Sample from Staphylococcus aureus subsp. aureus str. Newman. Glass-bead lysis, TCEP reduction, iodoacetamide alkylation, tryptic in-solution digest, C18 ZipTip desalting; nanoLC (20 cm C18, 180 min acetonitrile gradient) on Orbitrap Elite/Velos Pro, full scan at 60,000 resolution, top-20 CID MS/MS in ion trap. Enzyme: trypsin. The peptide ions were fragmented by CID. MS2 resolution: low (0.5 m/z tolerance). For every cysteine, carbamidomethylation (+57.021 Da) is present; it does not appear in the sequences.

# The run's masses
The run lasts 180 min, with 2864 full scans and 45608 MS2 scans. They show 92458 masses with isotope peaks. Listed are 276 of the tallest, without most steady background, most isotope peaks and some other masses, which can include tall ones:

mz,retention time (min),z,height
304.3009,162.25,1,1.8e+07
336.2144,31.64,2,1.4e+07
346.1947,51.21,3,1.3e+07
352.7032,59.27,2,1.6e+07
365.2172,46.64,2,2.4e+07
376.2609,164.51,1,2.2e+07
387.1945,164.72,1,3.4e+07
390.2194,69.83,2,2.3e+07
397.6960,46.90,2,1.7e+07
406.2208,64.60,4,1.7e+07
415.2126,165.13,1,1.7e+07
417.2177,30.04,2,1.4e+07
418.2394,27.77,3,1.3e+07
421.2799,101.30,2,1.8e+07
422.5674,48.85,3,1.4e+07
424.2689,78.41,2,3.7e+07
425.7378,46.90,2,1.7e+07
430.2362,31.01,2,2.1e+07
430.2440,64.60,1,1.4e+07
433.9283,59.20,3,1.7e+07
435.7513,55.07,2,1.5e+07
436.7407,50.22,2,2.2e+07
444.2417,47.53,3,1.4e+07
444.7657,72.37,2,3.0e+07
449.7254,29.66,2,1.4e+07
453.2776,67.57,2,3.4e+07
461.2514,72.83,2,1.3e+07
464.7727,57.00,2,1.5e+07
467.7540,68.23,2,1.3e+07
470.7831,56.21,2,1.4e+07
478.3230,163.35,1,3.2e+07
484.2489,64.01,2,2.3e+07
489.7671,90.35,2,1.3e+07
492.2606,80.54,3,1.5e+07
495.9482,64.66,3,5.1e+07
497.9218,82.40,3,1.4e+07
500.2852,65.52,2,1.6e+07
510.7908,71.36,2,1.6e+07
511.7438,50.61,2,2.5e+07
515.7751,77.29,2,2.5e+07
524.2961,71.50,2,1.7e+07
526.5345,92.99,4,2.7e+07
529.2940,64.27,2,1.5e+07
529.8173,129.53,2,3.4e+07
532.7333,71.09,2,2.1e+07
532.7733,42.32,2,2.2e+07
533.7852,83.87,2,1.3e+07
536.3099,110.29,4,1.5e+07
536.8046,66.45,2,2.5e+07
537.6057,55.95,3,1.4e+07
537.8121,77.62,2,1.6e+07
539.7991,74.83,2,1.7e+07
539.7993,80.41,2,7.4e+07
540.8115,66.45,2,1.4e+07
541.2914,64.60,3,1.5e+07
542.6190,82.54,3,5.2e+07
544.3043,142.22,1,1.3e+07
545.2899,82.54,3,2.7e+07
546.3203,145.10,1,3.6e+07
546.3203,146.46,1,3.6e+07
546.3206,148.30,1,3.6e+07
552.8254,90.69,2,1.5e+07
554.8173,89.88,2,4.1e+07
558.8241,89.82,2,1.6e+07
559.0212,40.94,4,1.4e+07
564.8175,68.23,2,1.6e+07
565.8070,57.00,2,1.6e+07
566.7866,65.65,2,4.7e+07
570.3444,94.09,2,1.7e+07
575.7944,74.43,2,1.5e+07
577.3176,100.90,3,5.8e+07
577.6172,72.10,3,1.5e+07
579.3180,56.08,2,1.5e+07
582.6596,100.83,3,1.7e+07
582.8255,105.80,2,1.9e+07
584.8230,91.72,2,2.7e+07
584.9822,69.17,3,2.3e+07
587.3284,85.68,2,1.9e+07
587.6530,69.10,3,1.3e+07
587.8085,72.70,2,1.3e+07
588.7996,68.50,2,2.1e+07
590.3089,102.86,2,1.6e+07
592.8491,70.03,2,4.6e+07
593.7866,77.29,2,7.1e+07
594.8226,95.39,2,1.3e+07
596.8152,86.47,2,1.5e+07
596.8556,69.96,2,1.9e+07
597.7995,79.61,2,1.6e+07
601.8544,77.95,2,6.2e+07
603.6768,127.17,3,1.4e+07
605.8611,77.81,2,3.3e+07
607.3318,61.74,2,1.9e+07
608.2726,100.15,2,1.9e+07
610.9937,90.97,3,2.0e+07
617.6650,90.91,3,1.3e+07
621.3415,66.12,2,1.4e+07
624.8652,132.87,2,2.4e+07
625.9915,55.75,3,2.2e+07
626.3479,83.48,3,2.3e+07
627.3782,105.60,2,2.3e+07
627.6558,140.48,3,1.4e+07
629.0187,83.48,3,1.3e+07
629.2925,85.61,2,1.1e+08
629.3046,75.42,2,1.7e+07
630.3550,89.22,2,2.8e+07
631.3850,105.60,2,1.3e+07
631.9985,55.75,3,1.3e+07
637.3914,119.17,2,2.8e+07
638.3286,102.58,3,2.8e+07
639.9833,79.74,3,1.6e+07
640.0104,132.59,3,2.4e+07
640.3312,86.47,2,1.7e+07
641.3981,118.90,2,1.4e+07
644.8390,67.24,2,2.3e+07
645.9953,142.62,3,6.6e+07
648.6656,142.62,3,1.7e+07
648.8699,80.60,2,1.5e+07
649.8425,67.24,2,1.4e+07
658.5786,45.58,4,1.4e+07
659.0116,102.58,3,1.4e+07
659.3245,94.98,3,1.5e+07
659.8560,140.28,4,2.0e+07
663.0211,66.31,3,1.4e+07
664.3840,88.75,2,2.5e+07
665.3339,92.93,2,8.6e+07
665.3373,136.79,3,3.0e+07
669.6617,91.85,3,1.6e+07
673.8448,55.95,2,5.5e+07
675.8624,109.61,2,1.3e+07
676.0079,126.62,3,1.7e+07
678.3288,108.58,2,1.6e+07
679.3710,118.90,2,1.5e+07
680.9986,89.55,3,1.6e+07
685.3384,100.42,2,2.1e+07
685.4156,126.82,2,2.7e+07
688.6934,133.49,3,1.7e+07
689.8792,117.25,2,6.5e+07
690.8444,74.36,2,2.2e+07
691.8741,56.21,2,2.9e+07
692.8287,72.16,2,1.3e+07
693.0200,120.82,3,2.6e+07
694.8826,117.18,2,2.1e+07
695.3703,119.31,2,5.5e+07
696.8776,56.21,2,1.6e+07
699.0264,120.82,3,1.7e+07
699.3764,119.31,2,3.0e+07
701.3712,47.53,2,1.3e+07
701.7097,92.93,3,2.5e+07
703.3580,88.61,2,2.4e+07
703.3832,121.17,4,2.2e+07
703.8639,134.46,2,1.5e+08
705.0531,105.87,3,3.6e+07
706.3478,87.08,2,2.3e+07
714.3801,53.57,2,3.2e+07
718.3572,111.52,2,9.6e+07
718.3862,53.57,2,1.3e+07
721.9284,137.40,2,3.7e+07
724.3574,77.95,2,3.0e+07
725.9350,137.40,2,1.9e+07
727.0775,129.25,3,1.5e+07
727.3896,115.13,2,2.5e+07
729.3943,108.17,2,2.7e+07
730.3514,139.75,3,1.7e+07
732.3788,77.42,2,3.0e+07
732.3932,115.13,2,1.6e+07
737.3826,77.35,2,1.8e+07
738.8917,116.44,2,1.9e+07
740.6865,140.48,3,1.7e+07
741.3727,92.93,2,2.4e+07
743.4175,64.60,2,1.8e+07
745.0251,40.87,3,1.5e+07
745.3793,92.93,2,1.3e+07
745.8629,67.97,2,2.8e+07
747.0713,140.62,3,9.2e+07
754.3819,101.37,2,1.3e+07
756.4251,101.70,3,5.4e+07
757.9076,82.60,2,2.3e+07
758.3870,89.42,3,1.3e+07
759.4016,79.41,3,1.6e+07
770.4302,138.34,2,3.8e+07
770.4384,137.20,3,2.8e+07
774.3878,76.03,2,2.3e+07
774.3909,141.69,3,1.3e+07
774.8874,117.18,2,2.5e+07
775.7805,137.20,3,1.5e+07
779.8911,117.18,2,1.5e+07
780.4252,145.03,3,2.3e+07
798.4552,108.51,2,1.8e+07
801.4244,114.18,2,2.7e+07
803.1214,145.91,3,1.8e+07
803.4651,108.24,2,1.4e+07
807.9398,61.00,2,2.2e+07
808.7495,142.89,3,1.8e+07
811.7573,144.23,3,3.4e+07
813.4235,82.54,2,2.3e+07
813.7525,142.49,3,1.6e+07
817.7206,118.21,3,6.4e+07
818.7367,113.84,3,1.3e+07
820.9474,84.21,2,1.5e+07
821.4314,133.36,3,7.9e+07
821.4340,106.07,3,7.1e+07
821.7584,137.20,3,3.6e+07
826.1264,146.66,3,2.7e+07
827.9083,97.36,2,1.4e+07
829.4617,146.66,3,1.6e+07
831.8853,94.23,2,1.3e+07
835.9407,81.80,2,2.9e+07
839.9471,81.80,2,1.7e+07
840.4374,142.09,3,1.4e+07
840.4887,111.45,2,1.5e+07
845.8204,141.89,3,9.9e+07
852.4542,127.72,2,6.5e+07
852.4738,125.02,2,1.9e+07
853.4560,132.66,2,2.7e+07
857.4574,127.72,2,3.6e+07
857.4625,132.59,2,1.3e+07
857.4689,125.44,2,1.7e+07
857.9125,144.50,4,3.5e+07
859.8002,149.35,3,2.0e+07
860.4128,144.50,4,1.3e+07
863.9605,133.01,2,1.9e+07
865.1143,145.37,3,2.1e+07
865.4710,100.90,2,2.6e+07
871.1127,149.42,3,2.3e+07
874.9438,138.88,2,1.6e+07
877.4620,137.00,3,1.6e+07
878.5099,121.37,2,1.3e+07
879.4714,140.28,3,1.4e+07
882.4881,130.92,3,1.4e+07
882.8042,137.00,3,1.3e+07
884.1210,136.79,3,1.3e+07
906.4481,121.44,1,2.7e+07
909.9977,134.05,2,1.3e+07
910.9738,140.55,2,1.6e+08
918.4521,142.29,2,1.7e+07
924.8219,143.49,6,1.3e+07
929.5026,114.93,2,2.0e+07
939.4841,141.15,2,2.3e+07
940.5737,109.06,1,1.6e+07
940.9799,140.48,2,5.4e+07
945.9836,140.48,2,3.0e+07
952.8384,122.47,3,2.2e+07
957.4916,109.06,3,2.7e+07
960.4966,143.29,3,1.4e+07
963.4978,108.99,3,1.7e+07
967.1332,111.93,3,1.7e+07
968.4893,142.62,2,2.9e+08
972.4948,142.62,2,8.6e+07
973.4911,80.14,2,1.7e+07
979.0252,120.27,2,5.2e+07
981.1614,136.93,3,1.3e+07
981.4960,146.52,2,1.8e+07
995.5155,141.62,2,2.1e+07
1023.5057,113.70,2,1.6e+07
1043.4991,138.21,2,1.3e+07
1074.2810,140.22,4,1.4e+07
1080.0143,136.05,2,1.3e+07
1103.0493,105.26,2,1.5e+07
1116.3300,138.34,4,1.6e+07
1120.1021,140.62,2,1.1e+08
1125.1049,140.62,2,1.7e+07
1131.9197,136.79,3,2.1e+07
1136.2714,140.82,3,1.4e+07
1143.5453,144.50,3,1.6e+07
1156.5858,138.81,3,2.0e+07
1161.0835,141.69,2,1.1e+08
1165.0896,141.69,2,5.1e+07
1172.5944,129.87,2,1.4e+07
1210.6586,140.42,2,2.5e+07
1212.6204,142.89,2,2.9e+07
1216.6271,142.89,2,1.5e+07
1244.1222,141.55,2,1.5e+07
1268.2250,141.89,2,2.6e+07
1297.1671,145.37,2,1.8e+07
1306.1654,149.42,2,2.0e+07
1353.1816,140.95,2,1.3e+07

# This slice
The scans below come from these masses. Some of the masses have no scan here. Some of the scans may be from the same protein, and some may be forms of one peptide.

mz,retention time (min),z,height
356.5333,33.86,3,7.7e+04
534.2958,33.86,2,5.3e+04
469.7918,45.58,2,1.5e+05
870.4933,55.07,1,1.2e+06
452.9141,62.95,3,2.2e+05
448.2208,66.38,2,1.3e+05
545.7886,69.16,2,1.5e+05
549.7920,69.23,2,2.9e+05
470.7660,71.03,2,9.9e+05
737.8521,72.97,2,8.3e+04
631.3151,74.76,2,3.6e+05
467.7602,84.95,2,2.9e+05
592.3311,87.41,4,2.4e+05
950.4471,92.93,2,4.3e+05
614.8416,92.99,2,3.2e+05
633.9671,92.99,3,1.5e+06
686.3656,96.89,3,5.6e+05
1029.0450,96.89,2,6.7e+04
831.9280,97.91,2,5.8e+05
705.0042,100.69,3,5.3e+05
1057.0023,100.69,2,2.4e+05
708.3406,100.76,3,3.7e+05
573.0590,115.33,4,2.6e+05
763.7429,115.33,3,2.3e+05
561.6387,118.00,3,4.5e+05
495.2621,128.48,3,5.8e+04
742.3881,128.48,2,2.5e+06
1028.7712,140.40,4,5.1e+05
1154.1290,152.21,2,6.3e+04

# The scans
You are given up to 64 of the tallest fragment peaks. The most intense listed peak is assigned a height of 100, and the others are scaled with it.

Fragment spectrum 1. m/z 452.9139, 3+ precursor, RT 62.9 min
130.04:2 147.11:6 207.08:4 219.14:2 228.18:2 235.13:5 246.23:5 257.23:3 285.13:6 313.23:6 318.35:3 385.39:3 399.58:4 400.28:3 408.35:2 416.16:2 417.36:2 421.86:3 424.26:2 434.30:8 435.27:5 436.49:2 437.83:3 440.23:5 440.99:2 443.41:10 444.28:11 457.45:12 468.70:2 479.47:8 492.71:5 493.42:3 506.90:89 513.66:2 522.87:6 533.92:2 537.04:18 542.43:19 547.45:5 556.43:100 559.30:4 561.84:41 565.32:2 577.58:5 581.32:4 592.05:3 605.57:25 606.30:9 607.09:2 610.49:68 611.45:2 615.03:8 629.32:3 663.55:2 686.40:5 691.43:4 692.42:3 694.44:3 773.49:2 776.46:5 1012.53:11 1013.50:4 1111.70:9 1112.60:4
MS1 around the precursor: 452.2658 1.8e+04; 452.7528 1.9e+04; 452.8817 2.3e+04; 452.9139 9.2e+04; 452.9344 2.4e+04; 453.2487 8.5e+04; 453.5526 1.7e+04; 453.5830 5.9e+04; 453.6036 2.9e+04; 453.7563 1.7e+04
Marked peaks:
147.11: y1+
246.23: y2+
444.28: y4+
559.30: y5+
479.47: y8++
537.04: y9++
610.49: y10++
285.13: b2+
457.45: b7++
1012.53: b8+
506.90: b8++
1111.70: b9+
556.43: b9++
605.57: b10++
228.18: y2-H2O+
542.43: y5-NH3+
257.23: a2+
1013.50: b8+ isotope
1112.60: b9+ isotope
Likeliest peptide: HFDRIEDVVVK
Probability: 99%
Source protein: Glutamate synthase, large subunit (gltB, A0A0H3KEH4)

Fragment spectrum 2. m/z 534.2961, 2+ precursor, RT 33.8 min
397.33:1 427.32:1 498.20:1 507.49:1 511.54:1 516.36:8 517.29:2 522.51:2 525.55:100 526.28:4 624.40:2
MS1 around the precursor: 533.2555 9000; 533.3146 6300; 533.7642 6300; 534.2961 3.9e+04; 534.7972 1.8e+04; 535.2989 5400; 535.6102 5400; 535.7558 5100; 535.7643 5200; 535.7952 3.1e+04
Marked peaks:
624.40: y5+
526.28: b5-NH3+
Likeliest peptide: QSDLVQHIK
Probability: 90%
Source protein: HTH-type transcriptional regulator SarS (sarS, A6QD96)

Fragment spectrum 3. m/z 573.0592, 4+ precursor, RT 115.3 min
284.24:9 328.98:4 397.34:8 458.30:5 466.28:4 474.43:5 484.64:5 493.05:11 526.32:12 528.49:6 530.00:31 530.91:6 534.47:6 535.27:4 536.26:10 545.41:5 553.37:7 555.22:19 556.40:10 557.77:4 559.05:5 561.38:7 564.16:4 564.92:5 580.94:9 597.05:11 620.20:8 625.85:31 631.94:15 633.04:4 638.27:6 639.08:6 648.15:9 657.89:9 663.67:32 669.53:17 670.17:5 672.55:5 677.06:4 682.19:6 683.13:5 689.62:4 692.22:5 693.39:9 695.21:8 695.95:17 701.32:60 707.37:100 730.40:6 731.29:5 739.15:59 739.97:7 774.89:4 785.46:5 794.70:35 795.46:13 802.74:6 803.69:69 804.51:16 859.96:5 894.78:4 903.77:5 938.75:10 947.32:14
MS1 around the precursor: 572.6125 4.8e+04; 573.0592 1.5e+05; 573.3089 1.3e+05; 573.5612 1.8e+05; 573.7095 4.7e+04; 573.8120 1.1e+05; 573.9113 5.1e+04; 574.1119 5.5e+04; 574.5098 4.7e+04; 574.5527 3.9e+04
Marked peaks:
580.94: y9++
739.15: y12++
493.05: y12+++
803.69: y13++
536.26: y13+++
859.96: y14++
947.32: y16++
631.94: y16+++
669.53: y17+++
707.37: y18+++
284.24: b3+
397.34: b4+
663.67: b13++
466.28: b5-H2O+
553.37: b6-H2O+
Likeliest peptide: GLLLSSIESNDPVLYFEHKK
Probability: 99%
Source protein: Pyruvate dehydrogenase E1 component subunit beta (NWMN_1422, A0A0H3KGN6)

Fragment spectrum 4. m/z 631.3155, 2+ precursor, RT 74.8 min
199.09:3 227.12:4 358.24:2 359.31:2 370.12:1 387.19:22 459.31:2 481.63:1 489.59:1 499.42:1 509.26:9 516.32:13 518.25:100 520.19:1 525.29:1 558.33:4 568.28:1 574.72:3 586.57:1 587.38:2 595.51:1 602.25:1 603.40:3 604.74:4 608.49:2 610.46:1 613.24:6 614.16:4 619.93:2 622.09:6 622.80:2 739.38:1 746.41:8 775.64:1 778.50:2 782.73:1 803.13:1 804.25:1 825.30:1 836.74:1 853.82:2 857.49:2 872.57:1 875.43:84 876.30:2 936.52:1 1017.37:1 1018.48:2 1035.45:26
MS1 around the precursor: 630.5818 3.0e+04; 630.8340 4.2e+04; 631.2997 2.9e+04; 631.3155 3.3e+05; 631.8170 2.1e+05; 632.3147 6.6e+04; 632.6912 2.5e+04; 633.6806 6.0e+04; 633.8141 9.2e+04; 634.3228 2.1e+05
Marked peaks:
516.32: y5+
875.43: y8+
1035.45: y9+
518.25: y9++
574.72: y10++
227.12: b2+
387.19: b3+
746.41: b6+
509.26: y9-H2O++
199.09: a2+
603.40: a5+
876.30: y8+ isotope
Likeliest peptide: LLCPFDGPNTK
Probability: 99%
Source protein: Glutamate synthase, large subunit (gltB, A0A0H3KEH4)

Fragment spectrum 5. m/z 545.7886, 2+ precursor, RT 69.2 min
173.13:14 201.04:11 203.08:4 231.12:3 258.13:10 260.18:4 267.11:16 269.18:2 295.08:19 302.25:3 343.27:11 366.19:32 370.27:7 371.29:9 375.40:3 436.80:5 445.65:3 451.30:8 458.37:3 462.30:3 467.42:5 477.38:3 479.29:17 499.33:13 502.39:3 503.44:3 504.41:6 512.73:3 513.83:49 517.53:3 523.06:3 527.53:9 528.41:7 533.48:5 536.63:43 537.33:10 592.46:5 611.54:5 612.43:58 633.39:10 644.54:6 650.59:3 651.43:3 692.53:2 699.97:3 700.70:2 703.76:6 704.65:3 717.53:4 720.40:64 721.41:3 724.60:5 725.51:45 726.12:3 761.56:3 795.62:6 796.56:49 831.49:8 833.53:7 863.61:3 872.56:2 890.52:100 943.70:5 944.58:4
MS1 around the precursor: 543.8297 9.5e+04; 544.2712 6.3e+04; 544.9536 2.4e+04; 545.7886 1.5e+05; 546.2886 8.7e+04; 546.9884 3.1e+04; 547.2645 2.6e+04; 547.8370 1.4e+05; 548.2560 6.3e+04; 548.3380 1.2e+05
Marked peaks:
260.18: y2+
375.40: y3+
504.41: y4+
633.39: y5+
720.40: y6+
833.53: y7+
890.52: y8+
201.04: b2+
258.13: b3+
371.29: b4+
458.37: b5+
831.49: b8+
872.56: y8-H2O+
173.13: a2+
343.27: a4+
536.63: precursor-H2O++
721.41: y6+ isotope
Likeliest peptide: SLGLSEEDLK
Probability: 90%
Source protein: 2-oxoisovalerate dehydrogenase subunit alpha (NWMN_1423, A0A0H3K8A9)

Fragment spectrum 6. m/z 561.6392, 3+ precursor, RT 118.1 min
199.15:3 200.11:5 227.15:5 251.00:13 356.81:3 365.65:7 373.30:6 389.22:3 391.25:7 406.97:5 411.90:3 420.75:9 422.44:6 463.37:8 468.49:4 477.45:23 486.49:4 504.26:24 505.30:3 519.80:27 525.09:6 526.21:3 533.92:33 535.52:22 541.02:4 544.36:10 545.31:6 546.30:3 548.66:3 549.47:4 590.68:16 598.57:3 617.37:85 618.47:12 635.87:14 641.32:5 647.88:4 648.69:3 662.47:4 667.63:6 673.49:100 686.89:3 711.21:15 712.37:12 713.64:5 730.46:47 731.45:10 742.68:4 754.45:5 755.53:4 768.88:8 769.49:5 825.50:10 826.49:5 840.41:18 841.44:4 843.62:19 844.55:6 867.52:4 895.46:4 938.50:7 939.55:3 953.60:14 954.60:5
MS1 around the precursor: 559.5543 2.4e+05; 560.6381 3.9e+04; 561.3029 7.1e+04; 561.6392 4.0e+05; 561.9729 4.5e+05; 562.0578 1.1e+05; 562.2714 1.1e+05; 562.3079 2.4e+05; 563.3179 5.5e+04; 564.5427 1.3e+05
Marked peaks:
389.22: y3+
504.26: y4+
617.37: y5+
730.46: y6+
843.62: y7+
422.44: y7++
486.49: y8++
200.11: b2+
840.41: b7+
420.75: b7++
533.92: b9++
590.68: b10++
647.88: b11++
768.88: b13++
825.50: y7-H2O+
477.45: b8++ or y8-H2O++
953.60: b8+ or y8-H2O+
505.30: y4+ isotope
618.47: y5+ isotope
731.45: y6+ isotope
841.44: b7+ isotope
844.55: y7+ isotope
Likeliest peptide: AKFSDYQLILDELK
Probability: 99%
Source protein: Uncharacterized protein (NWMN_0534, A0A0H3KB62)

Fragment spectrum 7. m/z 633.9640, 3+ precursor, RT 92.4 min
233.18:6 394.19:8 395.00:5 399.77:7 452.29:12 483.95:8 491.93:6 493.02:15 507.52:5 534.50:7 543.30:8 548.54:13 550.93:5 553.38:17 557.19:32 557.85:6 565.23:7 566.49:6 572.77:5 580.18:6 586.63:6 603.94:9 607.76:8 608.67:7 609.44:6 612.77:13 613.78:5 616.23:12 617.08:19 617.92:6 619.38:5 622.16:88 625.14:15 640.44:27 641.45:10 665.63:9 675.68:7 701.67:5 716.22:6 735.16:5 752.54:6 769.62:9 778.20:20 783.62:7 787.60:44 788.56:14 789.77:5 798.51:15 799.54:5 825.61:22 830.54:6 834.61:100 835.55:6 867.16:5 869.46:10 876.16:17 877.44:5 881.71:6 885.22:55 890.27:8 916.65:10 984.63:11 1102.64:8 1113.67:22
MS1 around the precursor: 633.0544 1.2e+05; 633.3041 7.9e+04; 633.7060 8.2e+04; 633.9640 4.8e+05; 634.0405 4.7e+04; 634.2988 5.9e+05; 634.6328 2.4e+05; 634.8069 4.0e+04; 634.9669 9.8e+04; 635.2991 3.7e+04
Marked peaks:
452.29: y4+
553.38: y5+
640.44: y6+
787.60: y7+
916.65: y8+
1102.64: y10+
616.23: y11++
778.20: y14++
834.61: y15++
885.22: y16++
233.18: b2+
399.77: b7++
869.46: b8+
984.63: b9+
493.02: b9++
1113.67: b10+
877.44: b16++
876.16: y16-H2O++
548.54: b10-H2O++
622.16: b11-H2O++
665.63: b12-H2O++ or y12++
798.51: b7+ or b14++
641.45: y6+ isotope
788.56: y7+ isotope
Likeliest peptide: MTLSHVEADEFSTFASK
Probability: 99%
Source protein: Uncharacterized protein (NWMN_0534, A0A0H3KB62)

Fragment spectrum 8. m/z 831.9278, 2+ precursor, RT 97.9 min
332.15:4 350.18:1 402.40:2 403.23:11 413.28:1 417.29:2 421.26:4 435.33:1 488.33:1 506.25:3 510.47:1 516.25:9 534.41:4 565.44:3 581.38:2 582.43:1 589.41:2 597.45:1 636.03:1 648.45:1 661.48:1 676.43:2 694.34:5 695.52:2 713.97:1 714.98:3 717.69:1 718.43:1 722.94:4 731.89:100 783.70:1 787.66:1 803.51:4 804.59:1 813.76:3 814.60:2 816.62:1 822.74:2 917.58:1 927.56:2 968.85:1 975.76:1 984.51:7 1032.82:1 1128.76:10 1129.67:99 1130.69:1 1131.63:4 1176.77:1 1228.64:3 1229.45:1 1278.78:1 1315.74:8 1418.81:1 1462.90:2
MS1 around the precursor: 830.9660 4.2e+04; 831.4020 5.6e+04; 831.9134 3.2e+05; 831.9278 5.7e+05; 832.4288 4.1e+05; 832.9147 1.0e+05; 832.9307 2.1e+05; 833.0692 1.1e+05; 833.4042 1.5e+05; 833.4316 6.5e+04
Marked peaks:
1129.67: y10+
565.44: y10++
1228.64: y11+
1315.74: y12+
714.98: y13++
534.41: b5+
516.25: b5-H2O+
506.25: a5+
1130.69: y10+ isotope
1229.45: y11+ isotope
Likeliest peptide: YAISVPDSLQYAAEK(+8)
Probability: 99%
Source protein: 2-oxoisovalerate dehydrogenase subunit alpha (NWMN_1423, A0A0H3K8A9)

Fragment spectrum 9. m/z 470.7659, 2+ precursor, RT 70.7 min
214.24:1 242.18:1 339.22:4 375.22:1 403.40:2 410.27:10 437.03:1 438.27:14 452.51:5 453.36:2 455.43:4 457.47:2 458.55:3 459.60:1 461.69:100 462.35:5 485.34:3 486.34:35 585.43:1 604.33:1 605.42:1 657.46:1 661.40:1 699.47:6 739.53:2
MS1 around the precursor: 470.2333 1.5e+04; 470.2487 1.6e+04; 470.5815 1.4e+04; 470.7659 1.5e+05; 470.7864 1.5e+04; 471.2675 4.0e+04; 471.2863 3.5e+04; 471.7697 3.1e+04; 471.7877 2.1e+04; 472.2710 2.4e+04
Marked peaks: no ion series assigned
Likeliest peptide: unidentified

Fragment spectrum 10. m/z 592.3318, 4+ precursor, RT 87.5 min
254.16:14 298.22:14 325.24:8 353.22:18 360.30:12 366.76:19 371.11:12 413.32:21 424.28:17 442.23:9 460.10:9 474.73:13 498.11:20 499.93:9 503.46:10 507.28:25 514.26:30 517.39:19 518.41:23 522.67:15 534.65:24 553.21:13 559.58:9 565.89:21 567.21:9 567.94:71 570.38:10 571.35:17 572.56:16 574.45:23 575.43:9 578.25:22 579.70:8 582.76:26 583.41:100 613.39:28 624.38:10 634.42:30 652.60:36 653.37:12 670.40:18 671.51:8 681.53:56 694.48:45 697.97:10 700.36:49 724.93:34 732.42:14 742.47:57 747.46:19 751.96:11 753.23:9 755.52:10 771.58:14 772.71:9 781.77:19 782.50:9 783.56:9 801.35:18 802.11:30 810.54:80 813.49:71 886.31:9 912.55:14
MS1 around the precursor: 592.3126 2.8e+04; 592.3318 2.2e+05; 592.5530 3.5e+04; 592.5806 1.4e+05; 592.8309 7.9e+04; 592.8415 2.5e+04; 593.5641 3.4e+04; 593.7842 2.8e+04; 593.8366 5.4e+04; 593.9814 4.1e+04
Marked peaks:
298.22: y2+
732.42: y6+
567.94: y10++
624.38: y11++
652.60: y12++
681.53: y13++
724.93: y14++
810.54: y16++
700.36: y21+++
634.42: b6+
747.46: b7+
Likeliest peptide: MK(+8)PVGLIGNSGGIVSSEPLSHLR(+10)
Probability: 99%
Source protein: FMN-dependent NADPH-azoreductase (azo1, Q50H63)

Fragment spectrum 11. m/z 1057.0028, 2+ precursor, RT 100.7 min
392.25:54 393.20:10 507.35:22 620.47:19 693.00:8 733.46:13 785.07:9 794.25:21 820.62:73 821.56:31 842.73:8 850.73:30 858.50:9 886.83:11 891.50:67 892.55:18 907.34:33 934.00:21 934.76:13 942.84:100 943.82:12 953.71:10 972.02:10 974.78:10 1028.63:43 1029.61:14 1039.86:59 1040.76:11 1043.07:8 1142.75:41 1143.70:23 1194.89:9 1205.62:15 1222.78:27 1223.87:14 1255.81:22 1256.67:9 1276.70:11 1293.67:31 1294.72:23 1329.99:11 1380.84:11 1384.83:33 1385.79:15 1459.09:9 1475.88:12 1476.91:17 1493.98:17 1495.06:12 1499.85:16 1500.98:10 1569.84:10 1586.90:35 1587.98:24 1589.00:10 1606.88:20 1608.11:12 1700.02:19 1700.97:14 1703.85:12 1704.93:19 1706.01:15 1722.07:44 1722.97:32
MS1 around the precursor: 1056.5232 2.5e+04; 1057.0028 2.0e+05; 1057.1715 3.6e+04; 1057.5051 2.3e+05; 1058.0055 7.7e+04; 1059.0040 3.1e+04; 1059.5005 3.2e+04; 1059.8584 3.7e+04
Marked peaks:
392.25: y3+
507.35: y4+
620.47: y5+
733.46: y6+
820.62: y7+
891.50: y8+
1028.63: y9+
1142.75: y10+
1255.81: y11+
1384.83: y12+
693.00: y12++
1499.85: y13+
1586.90: y14+
794.25: y14++
1700.02: y15+
850.73: y15++
907.34: y16++
942.84: y17++
858.50: b8+
1222.78: b11+
1293.67: b12+
1380.84: b13+
1493.98: b14+
1606.88: b15+
1722.07: b16+
1569.84: y14-NH3+
953.71: b9-H2O+
1205.62: b11-NH3+
1276.70: b12-NH3+
1475.88: b14-H2O+
1476.91: b14-NH3+
1704.93: b16-NH3+
393.20: y3+ isotope
821.56: y7+ isotope
892.55: y8+ isotope
1029.61: y9+ isotope
1143.70: y10+ isotope
1223.87: b11+ isotope
1256.67: y11+ isotope
1294.72: b12+ isotope
1385.79: y12+ isotope
1495.06: b14+ isotope
1500.98: y13+ isotope
1587.98: y14+ isotope
1700.97: y15+ isotope
1706.01: b16-NH3+ isotope
1722.97: b16+ isotope
Likeliest peptide: NDAILSDELNHASIIDGCR
Probability: 99%
Source protein: Putative pyridoxal phosphate-dependent acyltransferase (SAV0550, P60121)

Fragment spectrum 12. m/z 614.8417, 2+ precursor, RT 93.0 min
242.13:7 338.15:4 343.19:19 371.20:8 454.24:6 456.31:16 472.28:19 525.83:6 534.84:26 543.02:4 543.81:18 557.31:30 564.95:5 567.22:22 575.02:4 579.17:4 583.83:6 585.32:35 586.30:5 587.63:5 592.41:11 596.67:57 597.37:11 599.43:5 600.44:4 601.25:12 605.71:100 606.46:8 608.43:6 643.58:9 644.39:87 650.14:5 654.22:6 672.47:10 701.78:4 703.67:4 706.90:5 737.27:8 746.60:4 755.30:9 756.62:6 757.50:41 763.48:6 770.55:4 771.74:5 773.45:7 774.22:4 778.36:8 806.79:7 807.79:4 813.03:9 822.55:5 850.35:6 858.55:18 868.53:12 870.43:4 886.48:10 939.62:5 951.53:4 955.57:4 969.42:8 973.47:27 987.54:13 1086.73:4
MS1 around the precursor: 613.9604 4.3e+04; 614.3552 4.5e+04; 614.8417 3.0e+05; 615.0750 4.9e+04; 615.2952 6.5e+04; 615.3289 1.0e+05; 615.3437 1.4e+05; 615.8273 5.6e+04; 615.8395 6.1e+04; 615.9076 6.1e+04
Marked peaks:
242.13: y2+
343.19: y3+
456.31: y4+
557.31: y5+
644.39: y6+
757.50: y7+
858.55: y8+
973.47: y9+
1086.73: y10+
543.81: y10++
371.20: b4+
472.28: b5+
585.32: b6+
672.47: b7+
773.45: b8+
886.48: b9+
987.54: b10+
955.57: y9-H2O+
534.84: y10-H2O++
454.24: b5-H2O+
868.53: b9-H2O+
605.71: precursor-H2O++
586.30: b6+ isotope
Likeliest peptide: AAIDTLSTLTGR(+10)
Probability: 99%
Source protein: UDP-N-acetylmuramoyl-tripeptide--D-alanyl-D-alanine ligase (murF, A0A0H3KHX6)

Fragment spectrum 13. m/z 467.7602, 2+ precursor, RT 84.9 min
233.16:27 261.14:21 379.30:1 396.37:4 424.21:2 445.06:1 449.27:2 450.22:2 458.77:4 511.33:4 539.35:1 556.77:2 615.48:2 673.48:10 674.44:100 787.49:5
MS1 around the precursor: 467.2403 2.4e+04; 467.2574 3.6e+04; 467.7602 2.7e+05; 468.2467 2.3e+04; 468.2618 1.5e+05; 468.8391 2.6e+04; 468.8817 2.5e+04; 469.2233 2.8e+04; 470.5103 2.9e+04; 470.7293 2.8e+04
Marked peaks:
674.44: y6+
787.49: y7+
261.14: b2+
539.35: b4+
233.16: a2+
458.77: precursor-H2O++
Likeliest peptide: FLYDLGAK(+8)
Probability: 99%
Source protein: NAD-specific glutamate dehydrogenase (gluD, Q99VD0)

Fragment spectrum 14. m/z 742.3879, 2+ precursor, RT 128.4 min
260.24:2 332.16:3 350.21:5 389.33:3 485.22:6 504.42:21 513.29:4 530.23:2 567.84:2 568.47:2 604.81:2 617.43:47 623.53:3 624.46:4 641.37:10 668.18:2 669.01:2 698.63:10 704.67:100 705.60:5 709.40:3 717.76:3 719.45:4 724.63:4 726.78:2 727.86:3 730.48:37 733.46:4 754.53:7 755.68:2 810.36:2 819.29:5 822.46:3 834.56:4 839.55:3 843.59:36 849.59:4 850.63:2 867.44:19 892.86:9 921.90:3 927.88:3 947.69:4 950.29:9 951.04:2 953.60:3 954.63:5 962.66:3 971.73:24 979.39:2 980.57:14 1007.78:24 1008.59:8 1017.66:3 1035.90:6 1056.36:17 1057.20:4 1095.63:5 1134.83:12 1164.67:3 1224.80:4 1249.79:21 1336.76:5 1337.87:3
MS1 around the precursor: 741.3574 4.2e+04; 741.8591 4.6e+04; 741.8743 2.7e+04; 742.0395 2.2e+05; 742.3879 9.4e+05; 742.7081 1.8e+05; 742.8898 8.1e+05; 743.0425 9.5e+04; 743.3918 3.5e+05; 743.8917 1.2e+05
Compared with scan 6, the neutral mass is about 199.13 Da lighter. The peaks in common include that scan's y3+, y4+, y5+, y6+ and y7+. Moved by the same mass: scan 6's b7+ to 641.37 (b5+ here).
Marked peaks:
260.24: y2+
389.33: y3+
504.42: y4+
617.43: y5+
730.48: y6+
843.59: y7+
971.73: y8+
1134.83: y9+
1249.79: y10+
1336.76: y11+
350.21: b3+
513.29: b4+
641.37: b5+
754.53: b6+
867.44: b7+
980.57: b8+
1095.63: b9+
1224.80: b10+
953.60: y8-H2O+
954.63: y8-NH3+
332.16: b3-H2O+
849.59: b7-H2O+
962.66: b8-H2O+
485.22: a4+
839.55: a7+
733.46: precursor-H2O++
755.68: b6+ isotope
Likeliest peptide: FSDYQLILDELK
Probability: 99%
Source protein: Uncharacterized protein (NWMN_0534, A0A0H3KB62)

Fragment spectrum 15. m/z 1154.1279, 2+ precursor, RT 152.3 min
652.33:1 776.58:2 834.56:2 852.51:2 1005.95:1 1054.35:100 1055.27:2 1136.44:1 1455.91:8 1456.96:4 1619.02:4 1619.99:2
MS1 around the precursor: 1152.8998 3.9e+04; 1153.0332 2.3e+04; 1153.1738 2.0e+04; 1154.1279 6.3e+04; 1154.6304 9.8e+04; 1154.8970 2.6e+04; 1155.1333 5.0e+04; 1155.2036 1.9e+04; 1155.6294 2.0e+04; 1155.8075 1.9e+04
Marked peaks:
776.58: y7+
1455.91: y13+
1054.35: y18++
852.51: b7+
834.56: b7-H2O+
1456.96: y13+ isotope
Likeliest peptide: SLPPFFYPLNELISIGQMIK
Probability: 90%
Source protein: Transcriptional regulator, GntR family protein (NWMN_1186, A0A0H3K8E7)

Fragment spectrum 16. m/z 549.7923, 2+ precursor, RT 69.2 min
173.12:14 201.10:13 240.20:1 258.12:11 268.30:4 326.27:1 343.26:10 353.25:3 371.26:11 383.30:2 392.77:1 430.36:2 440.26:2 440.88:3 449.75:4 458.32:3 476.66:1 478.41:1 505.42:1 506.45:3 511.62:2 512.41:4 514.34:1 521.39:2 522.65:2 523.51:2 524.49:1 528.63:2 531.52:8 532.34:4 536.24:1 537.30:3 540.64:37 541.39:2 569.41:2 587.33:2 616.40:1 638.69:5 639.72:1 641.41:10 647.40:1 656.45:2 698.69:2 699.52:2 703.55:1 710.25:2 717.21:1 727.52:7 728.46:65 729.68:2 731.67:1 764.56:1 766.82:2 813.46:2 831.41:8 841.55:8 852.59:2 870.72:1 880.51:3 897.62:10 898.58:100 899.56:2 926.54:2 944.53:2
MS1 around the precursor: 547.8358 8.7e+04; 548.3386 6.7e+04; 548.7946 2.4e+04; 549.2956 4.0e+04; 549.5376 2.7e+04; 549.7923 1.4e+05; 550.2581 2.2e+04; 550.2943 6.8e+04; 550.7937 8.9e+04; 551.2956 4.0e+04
Compared with scan 5, this peptide measures about 8.01 Da heavier. Shared peaks include that scan's b2+, b3+, b4+, b5+ and b8+. Moved by the same mass: that scan's y2+ to 268.30, y4+ to 512.41, y5+ to 641.41, y6+ to 728.46, y7+ to 841.55.
Marked peaks:
268.30: y2+
512.41: y4+
641.41: y5+
728.46: y6+
841.55: y7+
898.58: y8+
449.75: y8++
506.45: y9++
201.10: b2+
258.12: b3+
371.26: b4+
458.32: b5+
831.41: b8+
944.53: b9+
880.51: y8-H2O+
440.88: y8-H2O++
353.25: b4-H2O+
440.26: b5-H2O+
173.12: a2+
343.26: a4+
430.36: a5+
540.64: precursor-H2O++
899.56: y8+ isotope
Likeliest peptide: SLGLSEEDLK(+8)
Probability: 99%
Source protein: 2-oxoisovalerate dehydrogenase subunit alpha (NWMN_1423, A0A0H3K8A9)

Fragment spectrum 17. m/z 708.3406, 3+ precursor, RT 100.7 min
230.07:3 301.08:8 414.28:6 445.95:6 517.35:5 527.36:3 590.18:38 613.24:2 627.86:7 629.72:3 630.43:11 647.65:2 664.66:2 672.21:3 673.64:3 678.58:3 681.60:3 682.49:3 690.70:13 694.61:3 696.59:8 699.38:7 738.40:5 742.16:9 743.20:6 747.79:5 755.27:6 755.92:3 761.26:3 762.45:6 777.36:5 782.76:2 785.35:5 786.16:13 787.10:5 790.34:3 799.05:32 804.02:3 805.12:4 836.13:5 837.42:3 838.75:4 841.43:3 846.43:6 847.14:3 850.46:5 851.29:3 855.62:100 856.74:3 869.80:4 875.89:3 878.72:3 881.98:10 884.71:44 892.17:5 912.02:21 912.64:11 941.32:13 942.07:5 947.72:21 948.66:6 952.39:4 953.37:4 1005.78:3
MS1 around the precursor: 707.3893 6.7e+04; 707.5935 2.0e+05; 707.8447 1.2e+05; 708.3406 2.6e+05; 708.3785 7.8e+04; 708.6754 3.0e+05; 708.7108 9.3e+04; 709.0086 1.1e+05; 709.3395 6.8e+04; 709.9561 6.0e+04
Relative to scan 11, this peptide measures about 10.01 Da heavier. Moved by the same mass, divided by the ion's charge: that scan's y4+ to 517.35, y5+ to 630.43, y14++ to 799.05, y15++ to 855.62, y16++ to 912.02.
Marked peaks:
517.35: y4+
630.43: y5+
799.05: y14++
855.62: y15++
912.02: y16++
947.72: y17++
230.07: b2+
301.08: b3+
414.28: b4+
527.36: b5+
690.70: b13++
804.02: b15++
Likeliest peptide: NDAILSDELNHASIIDGCR(+10)
Probability: 99%
Source protein: Putative pyridoxal phosphate-dependent acyltransferase (SAV0550, P60121)

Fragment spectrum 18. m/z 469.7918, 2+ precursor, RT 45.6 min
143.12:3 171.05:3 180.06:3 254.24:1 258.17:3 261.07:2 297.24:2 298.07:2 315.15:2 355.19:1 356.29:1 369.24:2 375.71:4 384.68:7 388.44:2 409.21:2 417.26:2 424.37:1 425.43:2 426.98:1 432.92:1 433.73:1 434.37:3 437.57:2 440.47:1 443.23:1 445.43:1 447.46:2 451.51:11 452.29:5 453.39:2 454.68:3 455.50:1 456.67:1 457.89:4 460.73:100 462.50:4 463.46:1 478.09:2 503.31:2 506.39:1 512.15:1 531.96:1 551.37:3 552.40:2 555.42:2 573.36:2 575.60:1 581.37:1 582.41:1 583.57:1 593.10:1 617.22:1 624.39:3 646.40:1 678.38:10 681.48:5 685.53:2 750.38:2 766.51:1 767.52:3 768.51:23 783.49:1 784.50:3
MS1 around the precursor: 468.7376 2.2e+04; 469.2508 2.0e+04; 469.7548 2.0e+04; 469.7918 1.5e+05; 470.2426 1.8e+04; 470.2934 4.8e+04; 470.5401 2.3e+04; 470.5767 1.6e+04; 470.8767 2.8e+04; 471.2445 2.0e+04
Marked peaks:
624.39: y6+
681.48: y7+
768.51: y8+
384.68: y8++
171.05: b2+
258.17: b3+
784.50: b9+
375.71: y8-H2O++
143.12: a2+
460.73: precursor-H2O++
Likeliest peptide: GLSGGTVIVK(+8)
Probability: 99%
Source protein: Glutamate synthase, large subunit (gltB, A0A0H3KEH4)

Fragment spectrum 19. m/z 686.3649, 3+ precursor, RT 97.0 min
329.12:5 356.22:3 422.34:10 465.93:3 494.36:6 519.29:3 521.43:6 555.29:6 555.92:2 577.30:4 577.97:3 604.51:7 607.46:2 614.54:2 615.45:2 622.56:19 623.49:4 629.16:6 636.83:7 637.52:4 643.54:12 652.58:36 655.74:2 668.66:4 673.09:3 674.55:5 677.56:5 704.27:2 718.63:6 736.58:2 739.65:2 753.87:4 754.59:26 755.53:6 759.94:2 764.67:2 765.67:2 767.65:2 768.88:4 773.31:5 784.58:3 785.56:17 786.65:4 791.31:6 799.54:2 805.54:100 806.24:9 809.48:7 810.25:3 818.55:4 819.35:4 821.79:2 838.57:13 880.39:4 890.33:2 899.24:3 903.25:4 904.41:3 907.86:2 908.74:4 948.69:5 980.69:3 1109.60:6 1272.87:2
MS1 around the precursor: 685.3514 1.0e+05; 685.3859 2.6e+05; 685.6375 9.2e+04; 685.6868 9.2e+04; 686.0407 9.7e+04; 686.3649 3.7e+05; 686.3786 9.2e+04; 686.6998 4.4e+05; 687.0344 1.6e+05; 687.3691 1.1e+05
Marked peaks:
422.34: y4+
521.43: y5+
622.56: y6+
785.56: y7+
948.69: y8+
652.58: y11++
899.24: y15++
754.59: b6+
980.69: b8+
1109.60: b9+
818.55: b13++
643.54: y11-H2O++
623.49: y6+ isotope
755.53: b6+ isotope
786.65: y7+ isotope
Likeliest peptide: FLK(+8)EEVPEEYYTVPLGK(+8)
Probability: 99%
Source protein: Pyruvate dehydrogenase E1 component subunit beta (NWMN_1422, A0A0H3KGN6)

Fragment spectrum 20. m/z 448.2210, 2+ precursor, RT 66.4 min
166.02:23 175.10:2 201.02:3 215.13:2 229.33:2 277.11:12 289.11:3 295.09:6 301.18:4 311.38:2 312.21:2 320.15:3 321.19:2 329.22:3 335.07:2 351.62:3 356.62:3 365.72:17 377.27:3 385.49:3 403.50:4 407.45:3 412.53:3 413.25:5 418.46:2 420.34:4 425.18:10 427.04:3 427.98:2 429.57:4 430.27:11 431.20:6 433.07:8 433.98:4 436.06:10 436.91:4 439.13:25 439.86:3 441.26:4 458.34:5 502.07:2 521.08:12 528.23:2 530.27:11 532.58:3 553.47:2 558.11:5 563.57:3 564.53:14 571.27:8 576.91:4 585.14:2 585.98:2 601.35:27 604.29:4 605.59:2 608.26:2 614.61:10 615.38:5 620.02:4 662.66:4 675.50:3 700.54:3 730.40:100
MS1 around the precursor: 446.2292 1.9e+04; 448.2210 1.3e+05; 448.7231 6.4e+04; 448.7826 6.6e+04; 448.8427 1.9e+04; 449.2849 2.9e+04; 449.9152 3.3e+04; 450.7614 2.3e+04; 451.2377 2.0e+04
Marked peaks:
166.02: y1+
295.09: y2+
608.26: y5+
530.27: b4+
601.35: b5+
730.40: b6+
365.72: b6++
277.11: y2-H2O+
439.13: precursor-H2O++
Likeliest peptide: MRELAEF
Probability: 95%
Source protein: Pyruvate dehydrogenase E1 component subunit beta (NWMN_1422, A0A0H3KGN6)

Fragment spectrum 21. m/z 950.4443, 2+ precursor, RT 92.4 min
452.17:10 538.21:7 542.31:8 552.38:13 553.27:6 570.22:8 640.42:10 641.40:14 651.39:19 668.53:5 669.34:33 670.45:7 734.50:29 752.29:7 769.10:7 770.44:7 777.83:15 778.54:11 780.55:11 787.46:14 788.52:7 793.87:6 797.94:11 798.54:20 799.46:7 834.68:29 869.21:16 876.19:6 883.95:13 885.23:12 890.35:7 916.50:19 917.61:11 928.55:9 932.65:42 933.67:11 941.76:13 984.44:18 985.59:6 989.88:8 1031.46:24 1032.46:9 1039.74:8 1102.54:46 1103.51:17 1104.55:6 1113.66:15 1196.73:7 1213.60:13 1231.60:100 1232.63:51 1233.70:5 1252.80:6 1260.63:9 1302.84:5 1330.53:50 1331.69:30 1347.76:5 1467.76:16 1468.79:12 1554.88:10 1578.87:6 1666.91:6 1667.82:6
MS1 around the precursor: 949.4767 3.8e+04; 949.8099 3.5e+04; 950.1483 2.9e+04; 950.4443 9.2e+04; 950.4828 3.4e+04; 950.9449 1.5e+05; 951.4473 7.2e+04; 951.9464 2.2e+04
The same neutral mass as scan 7, in a different charge state and at about the same time. Recurring here: that scan's y4+, y6+, y7+, y8+, y10+, y14++, y15++ and y16++.
Marked peaks:
452.17: y4+
640.42: y6+
787.46: y7+
916.50: y8+
1031.46: y9+
1102.54: y10+
1231.60: y11+
1330.53: y12+
1467.76: y13+
734.50: y13++
1554.88: y14+
777.83: y14++
834.68: y15++
885.23: y16++
570.22: b5+
669.34: b6+
984.44: b9+
1113.66: b10+
1260.63: b11+
1347.76: b12+
1666.91: b15+
1213.60: y11-H2O+
552.38: b5-H2O+
651.39: b6-H2O+
780.55: b7-H2O+
542.31: a5+
641.40: a6+
798.54: b7+ or b14++
941.76: precursor-H2O++
670.45: b6+ isotope
788.52: y7+ isotope
917.61: y8+ isotope
985.59: b9+ isotope
1032.46: y9+ isotope
1103.51: y10+ isotope
1232.63: y11+ isotope
1331.69: y12+ isotope
1468.79: y13+ isotope
Likeliest peptide: MTLSHVEADEFSTFASK
Probability: 99%
Source protein: Uncharacterized protein (NWMN_0534, A0A0H3KB62)

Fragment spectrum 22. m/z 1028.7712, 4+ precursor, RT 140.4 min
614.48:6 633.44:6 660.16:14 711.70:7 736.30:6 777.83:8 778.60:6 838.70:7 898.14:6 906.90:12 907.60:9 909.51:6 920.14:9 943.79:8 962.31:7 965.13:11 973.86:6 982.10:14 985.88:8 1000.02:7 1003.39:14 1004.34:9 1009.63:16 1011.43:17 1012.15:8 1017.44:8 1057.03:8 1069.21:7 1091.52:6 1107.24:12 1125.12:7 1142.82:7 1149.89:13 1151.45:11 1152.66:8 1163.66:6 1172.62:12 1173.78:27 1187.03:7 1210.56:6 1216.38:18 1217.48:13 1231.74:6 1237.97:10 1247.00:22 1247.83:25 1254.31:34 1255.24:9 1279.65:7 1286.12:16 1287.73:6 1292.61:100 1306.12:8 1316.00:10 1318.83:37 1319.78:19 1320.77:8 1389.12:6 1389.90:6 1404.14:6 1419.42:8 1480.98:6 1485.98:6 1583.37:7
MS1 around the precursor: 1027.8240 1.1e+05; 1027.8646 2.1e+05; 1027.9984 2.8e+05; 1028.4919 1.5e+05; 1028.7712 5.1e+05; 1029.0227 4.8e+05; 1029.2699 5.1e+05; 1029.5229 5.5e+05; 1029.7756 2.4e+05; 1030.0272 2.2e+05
Marked peaks:
1318.83: y11+
660.16: y11++
1247.00: y22++
920.14: y24+++
909.51: b8+
1151.45: b20++
1319.78: y11+ isotope
Likeliest peptide: THDIEAEIFDLAEK(+8)PLNQLDFSGTTPSIDEIK(+8)QNMK(+8)
Probability: 70%
Not ruled out: something unlisted (30%)
Source protein: FMN-dependent NADPH-azoreductase (azo1, Q50H63), if the peptide is right

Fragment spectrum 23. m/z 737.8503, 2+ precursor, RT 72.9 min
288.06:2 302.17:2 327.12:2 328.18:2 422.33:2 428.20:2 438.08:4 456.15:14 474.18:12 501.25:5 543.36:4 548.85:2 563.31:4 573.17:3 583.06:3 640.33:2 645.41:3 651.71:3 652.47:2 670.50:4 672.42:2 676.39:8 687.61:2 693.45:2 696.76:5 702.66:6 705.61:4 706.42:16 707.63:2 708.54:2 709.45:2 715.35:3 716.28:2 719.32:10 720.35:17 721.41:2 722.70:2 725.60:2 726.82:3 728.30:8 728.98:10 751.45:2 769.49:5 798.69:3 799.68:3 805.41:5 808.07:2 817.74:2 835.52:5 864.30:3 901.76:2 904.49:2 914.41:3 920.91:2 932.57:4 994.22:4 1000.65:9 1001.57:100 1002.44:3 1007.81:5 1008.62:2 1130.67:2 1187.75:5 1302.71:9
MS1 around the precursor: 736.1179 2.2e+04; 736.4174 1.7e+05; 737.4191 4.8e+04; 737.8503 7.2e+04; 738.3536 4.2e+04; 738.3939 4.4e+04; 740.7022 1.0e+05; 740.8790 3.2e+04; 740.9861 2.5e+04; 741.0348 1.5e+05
Marked peaks:
543.36: y4+
706.42: y5+
805.41: y6+
1001.57: y8+
1130.67: y9+
1302.71: y11+
288.06: b3+
474.18: b5+
670.50: b7+
769.49: b8+
932.57: b9+
456.15: b5-H2O+
751.45: b8-H2O+
914.41: b9-H2O+
728.98: precursor-H2O++
1002.44: y8+ isotope
Likeliest peptide: TADGEPVVYCLDK(+8)
Probability: 99%
Source protein: Transcriptional regulator, GntR family protein (NWMN_1186, A0A0H3K8E7)

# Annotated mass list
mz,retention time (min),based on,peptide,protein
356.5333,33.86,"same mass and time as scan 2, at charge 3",QSDLVQHIK,sarS
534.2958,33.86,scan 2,QSDLVQHIK,sarS
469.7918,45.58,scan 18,GLSGGTVIVK(+8),gltB
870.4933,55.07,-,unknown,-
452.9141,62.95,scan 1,HFDRIEDVVVK,gltB
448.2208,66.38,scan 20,MRELAEF,Pyruvate dehydrogenase E1 component subunit beta (A0A0H3KGN6)
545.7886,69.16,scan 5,SLGLSEEDLK,2-oxoisovalerate dehydrogenase subunit alpha (A0A0H3K8A9)
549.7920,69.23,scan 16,SLGLSEEDLK(+8),2-oxoisovalerate dehydrogenase subunit alpha (A0A0H3K8A9)
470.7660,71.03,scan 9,unknown,-
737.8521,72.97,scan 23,TADGEPVVYCLDK(+8),"Transcriptional regulator, GntR family protein (A0A0H3K8E7)"
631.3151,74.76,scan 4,LLCPFDGPNTK,gltB
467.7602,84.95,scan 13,FLYDLGAK(+8),gluD
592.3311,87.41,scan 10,MK(+8)PVGLIGNSGGIVSSEPLSHLR(+10),azo1
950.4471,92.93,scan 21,MTLSHVEADEFSTFASK,Uncharacterized protein (A0A0H3KB62)
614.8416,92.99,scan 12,AAIDTLSTLTGR(+10),murF
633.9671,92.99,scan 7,MTLSHVEADEFSTFASK,Uncharacterized protein (A0A0H3KB62)
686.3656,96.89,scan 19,FLK(+8)EEVPEEYYTVPLGK(+8),Pyruvate dehydrogenase E1 component subunit beta (A0A0H3KGN6)
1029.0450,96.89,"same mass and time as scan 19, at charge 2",FLK(+8)EEVPEEYYTVPLGK(+8),Pyruvate dehydrogenase E1 component subunit beta (A0A0H3KGN6)
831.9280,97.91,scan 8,YAISVPDSLQYAAEK(+8),2-oxoisovalerate dehydrogenase subunit alpha (A0A0H3K8A9)
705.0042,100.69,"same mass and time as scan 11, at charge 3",NDAILSDELNHASIIDGCR,SAV0550
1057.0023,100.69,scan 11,NDAILSDELNHASIIDGCR,SAV0550
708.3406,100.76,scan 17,NDAILSDELNHASIIDGCR(+10),SAV0550
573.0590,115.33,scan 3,GLLLSSIESNDPVLYFEHKK,Pyruvate dehydrogenase E1 component subunit beta (A0A0H3KGN6)
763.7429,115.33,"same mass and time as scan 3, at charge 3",GLLLSSIESNDPVLYFEHKK,Pyruvate dehydrogenase E1 component subunit beta (A0A0H3KGN6)
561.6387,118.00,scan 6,AKFSDYQLILDELK,Uncharacterized protein (A0A0H3KB62)
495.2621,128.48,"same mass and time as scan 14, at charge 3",FSDYQLILDELK,Uncharacterized protein (A0A0H3KB62)
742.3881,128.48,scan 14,FSDYQLILDELK,Uncharacterized protein (A0A0H3KB62)
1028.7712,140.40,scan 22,THDIEAEIFDLAEK(+8)PLNQLDFSGTTPSIDEIK(+8)QNMK(+8) (uncertain),"azo1, if the peptide is right"
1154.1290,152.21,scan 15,SLPPFFYPLNELISIGQMIK,"Transcriptional regulator, GntR family protein (A0A0H3K8E7)"

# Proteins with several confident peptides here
- Scans 1, 4 and 18: 3 peptides of Glutamate synthase, large subunit (gltB, A0A0H3KEH4). These scans cover residues 1185-1195, 1296-1305 and 1441-1451 of its 1499 residues.
- Scans 3, 19 and 20: 3 peptides of Pyruvate dehydrogenase E1 component subunit beta (NWMN_1422, A0A0H3KGN6). These scans cover residues 156-175, 179-195 and 321-327 of its 327 residues.
- Scans 5, 8 and 16: 2 peptides of 2-oxoisovalerate dehydrogenase subunit alpha (NWMN_1423, A0A0H3K8A9). These scans cover residues 6-15 and 182-196 of its 330 residues.
- Scans 6, 7, 14 and 21: 3 peptides of Uncharacterized protein (NWMN_0534, A0A0H3KB62). These scans cover residues 2-32 of its 182 residues.
- Scans 15 and 23: 2 peptides of Transcriptional regulator, GntR family protein (NWMN_1186, A0A0H3K8E7). These scans cover residues 71-90 and 132-144 of its 237 residues.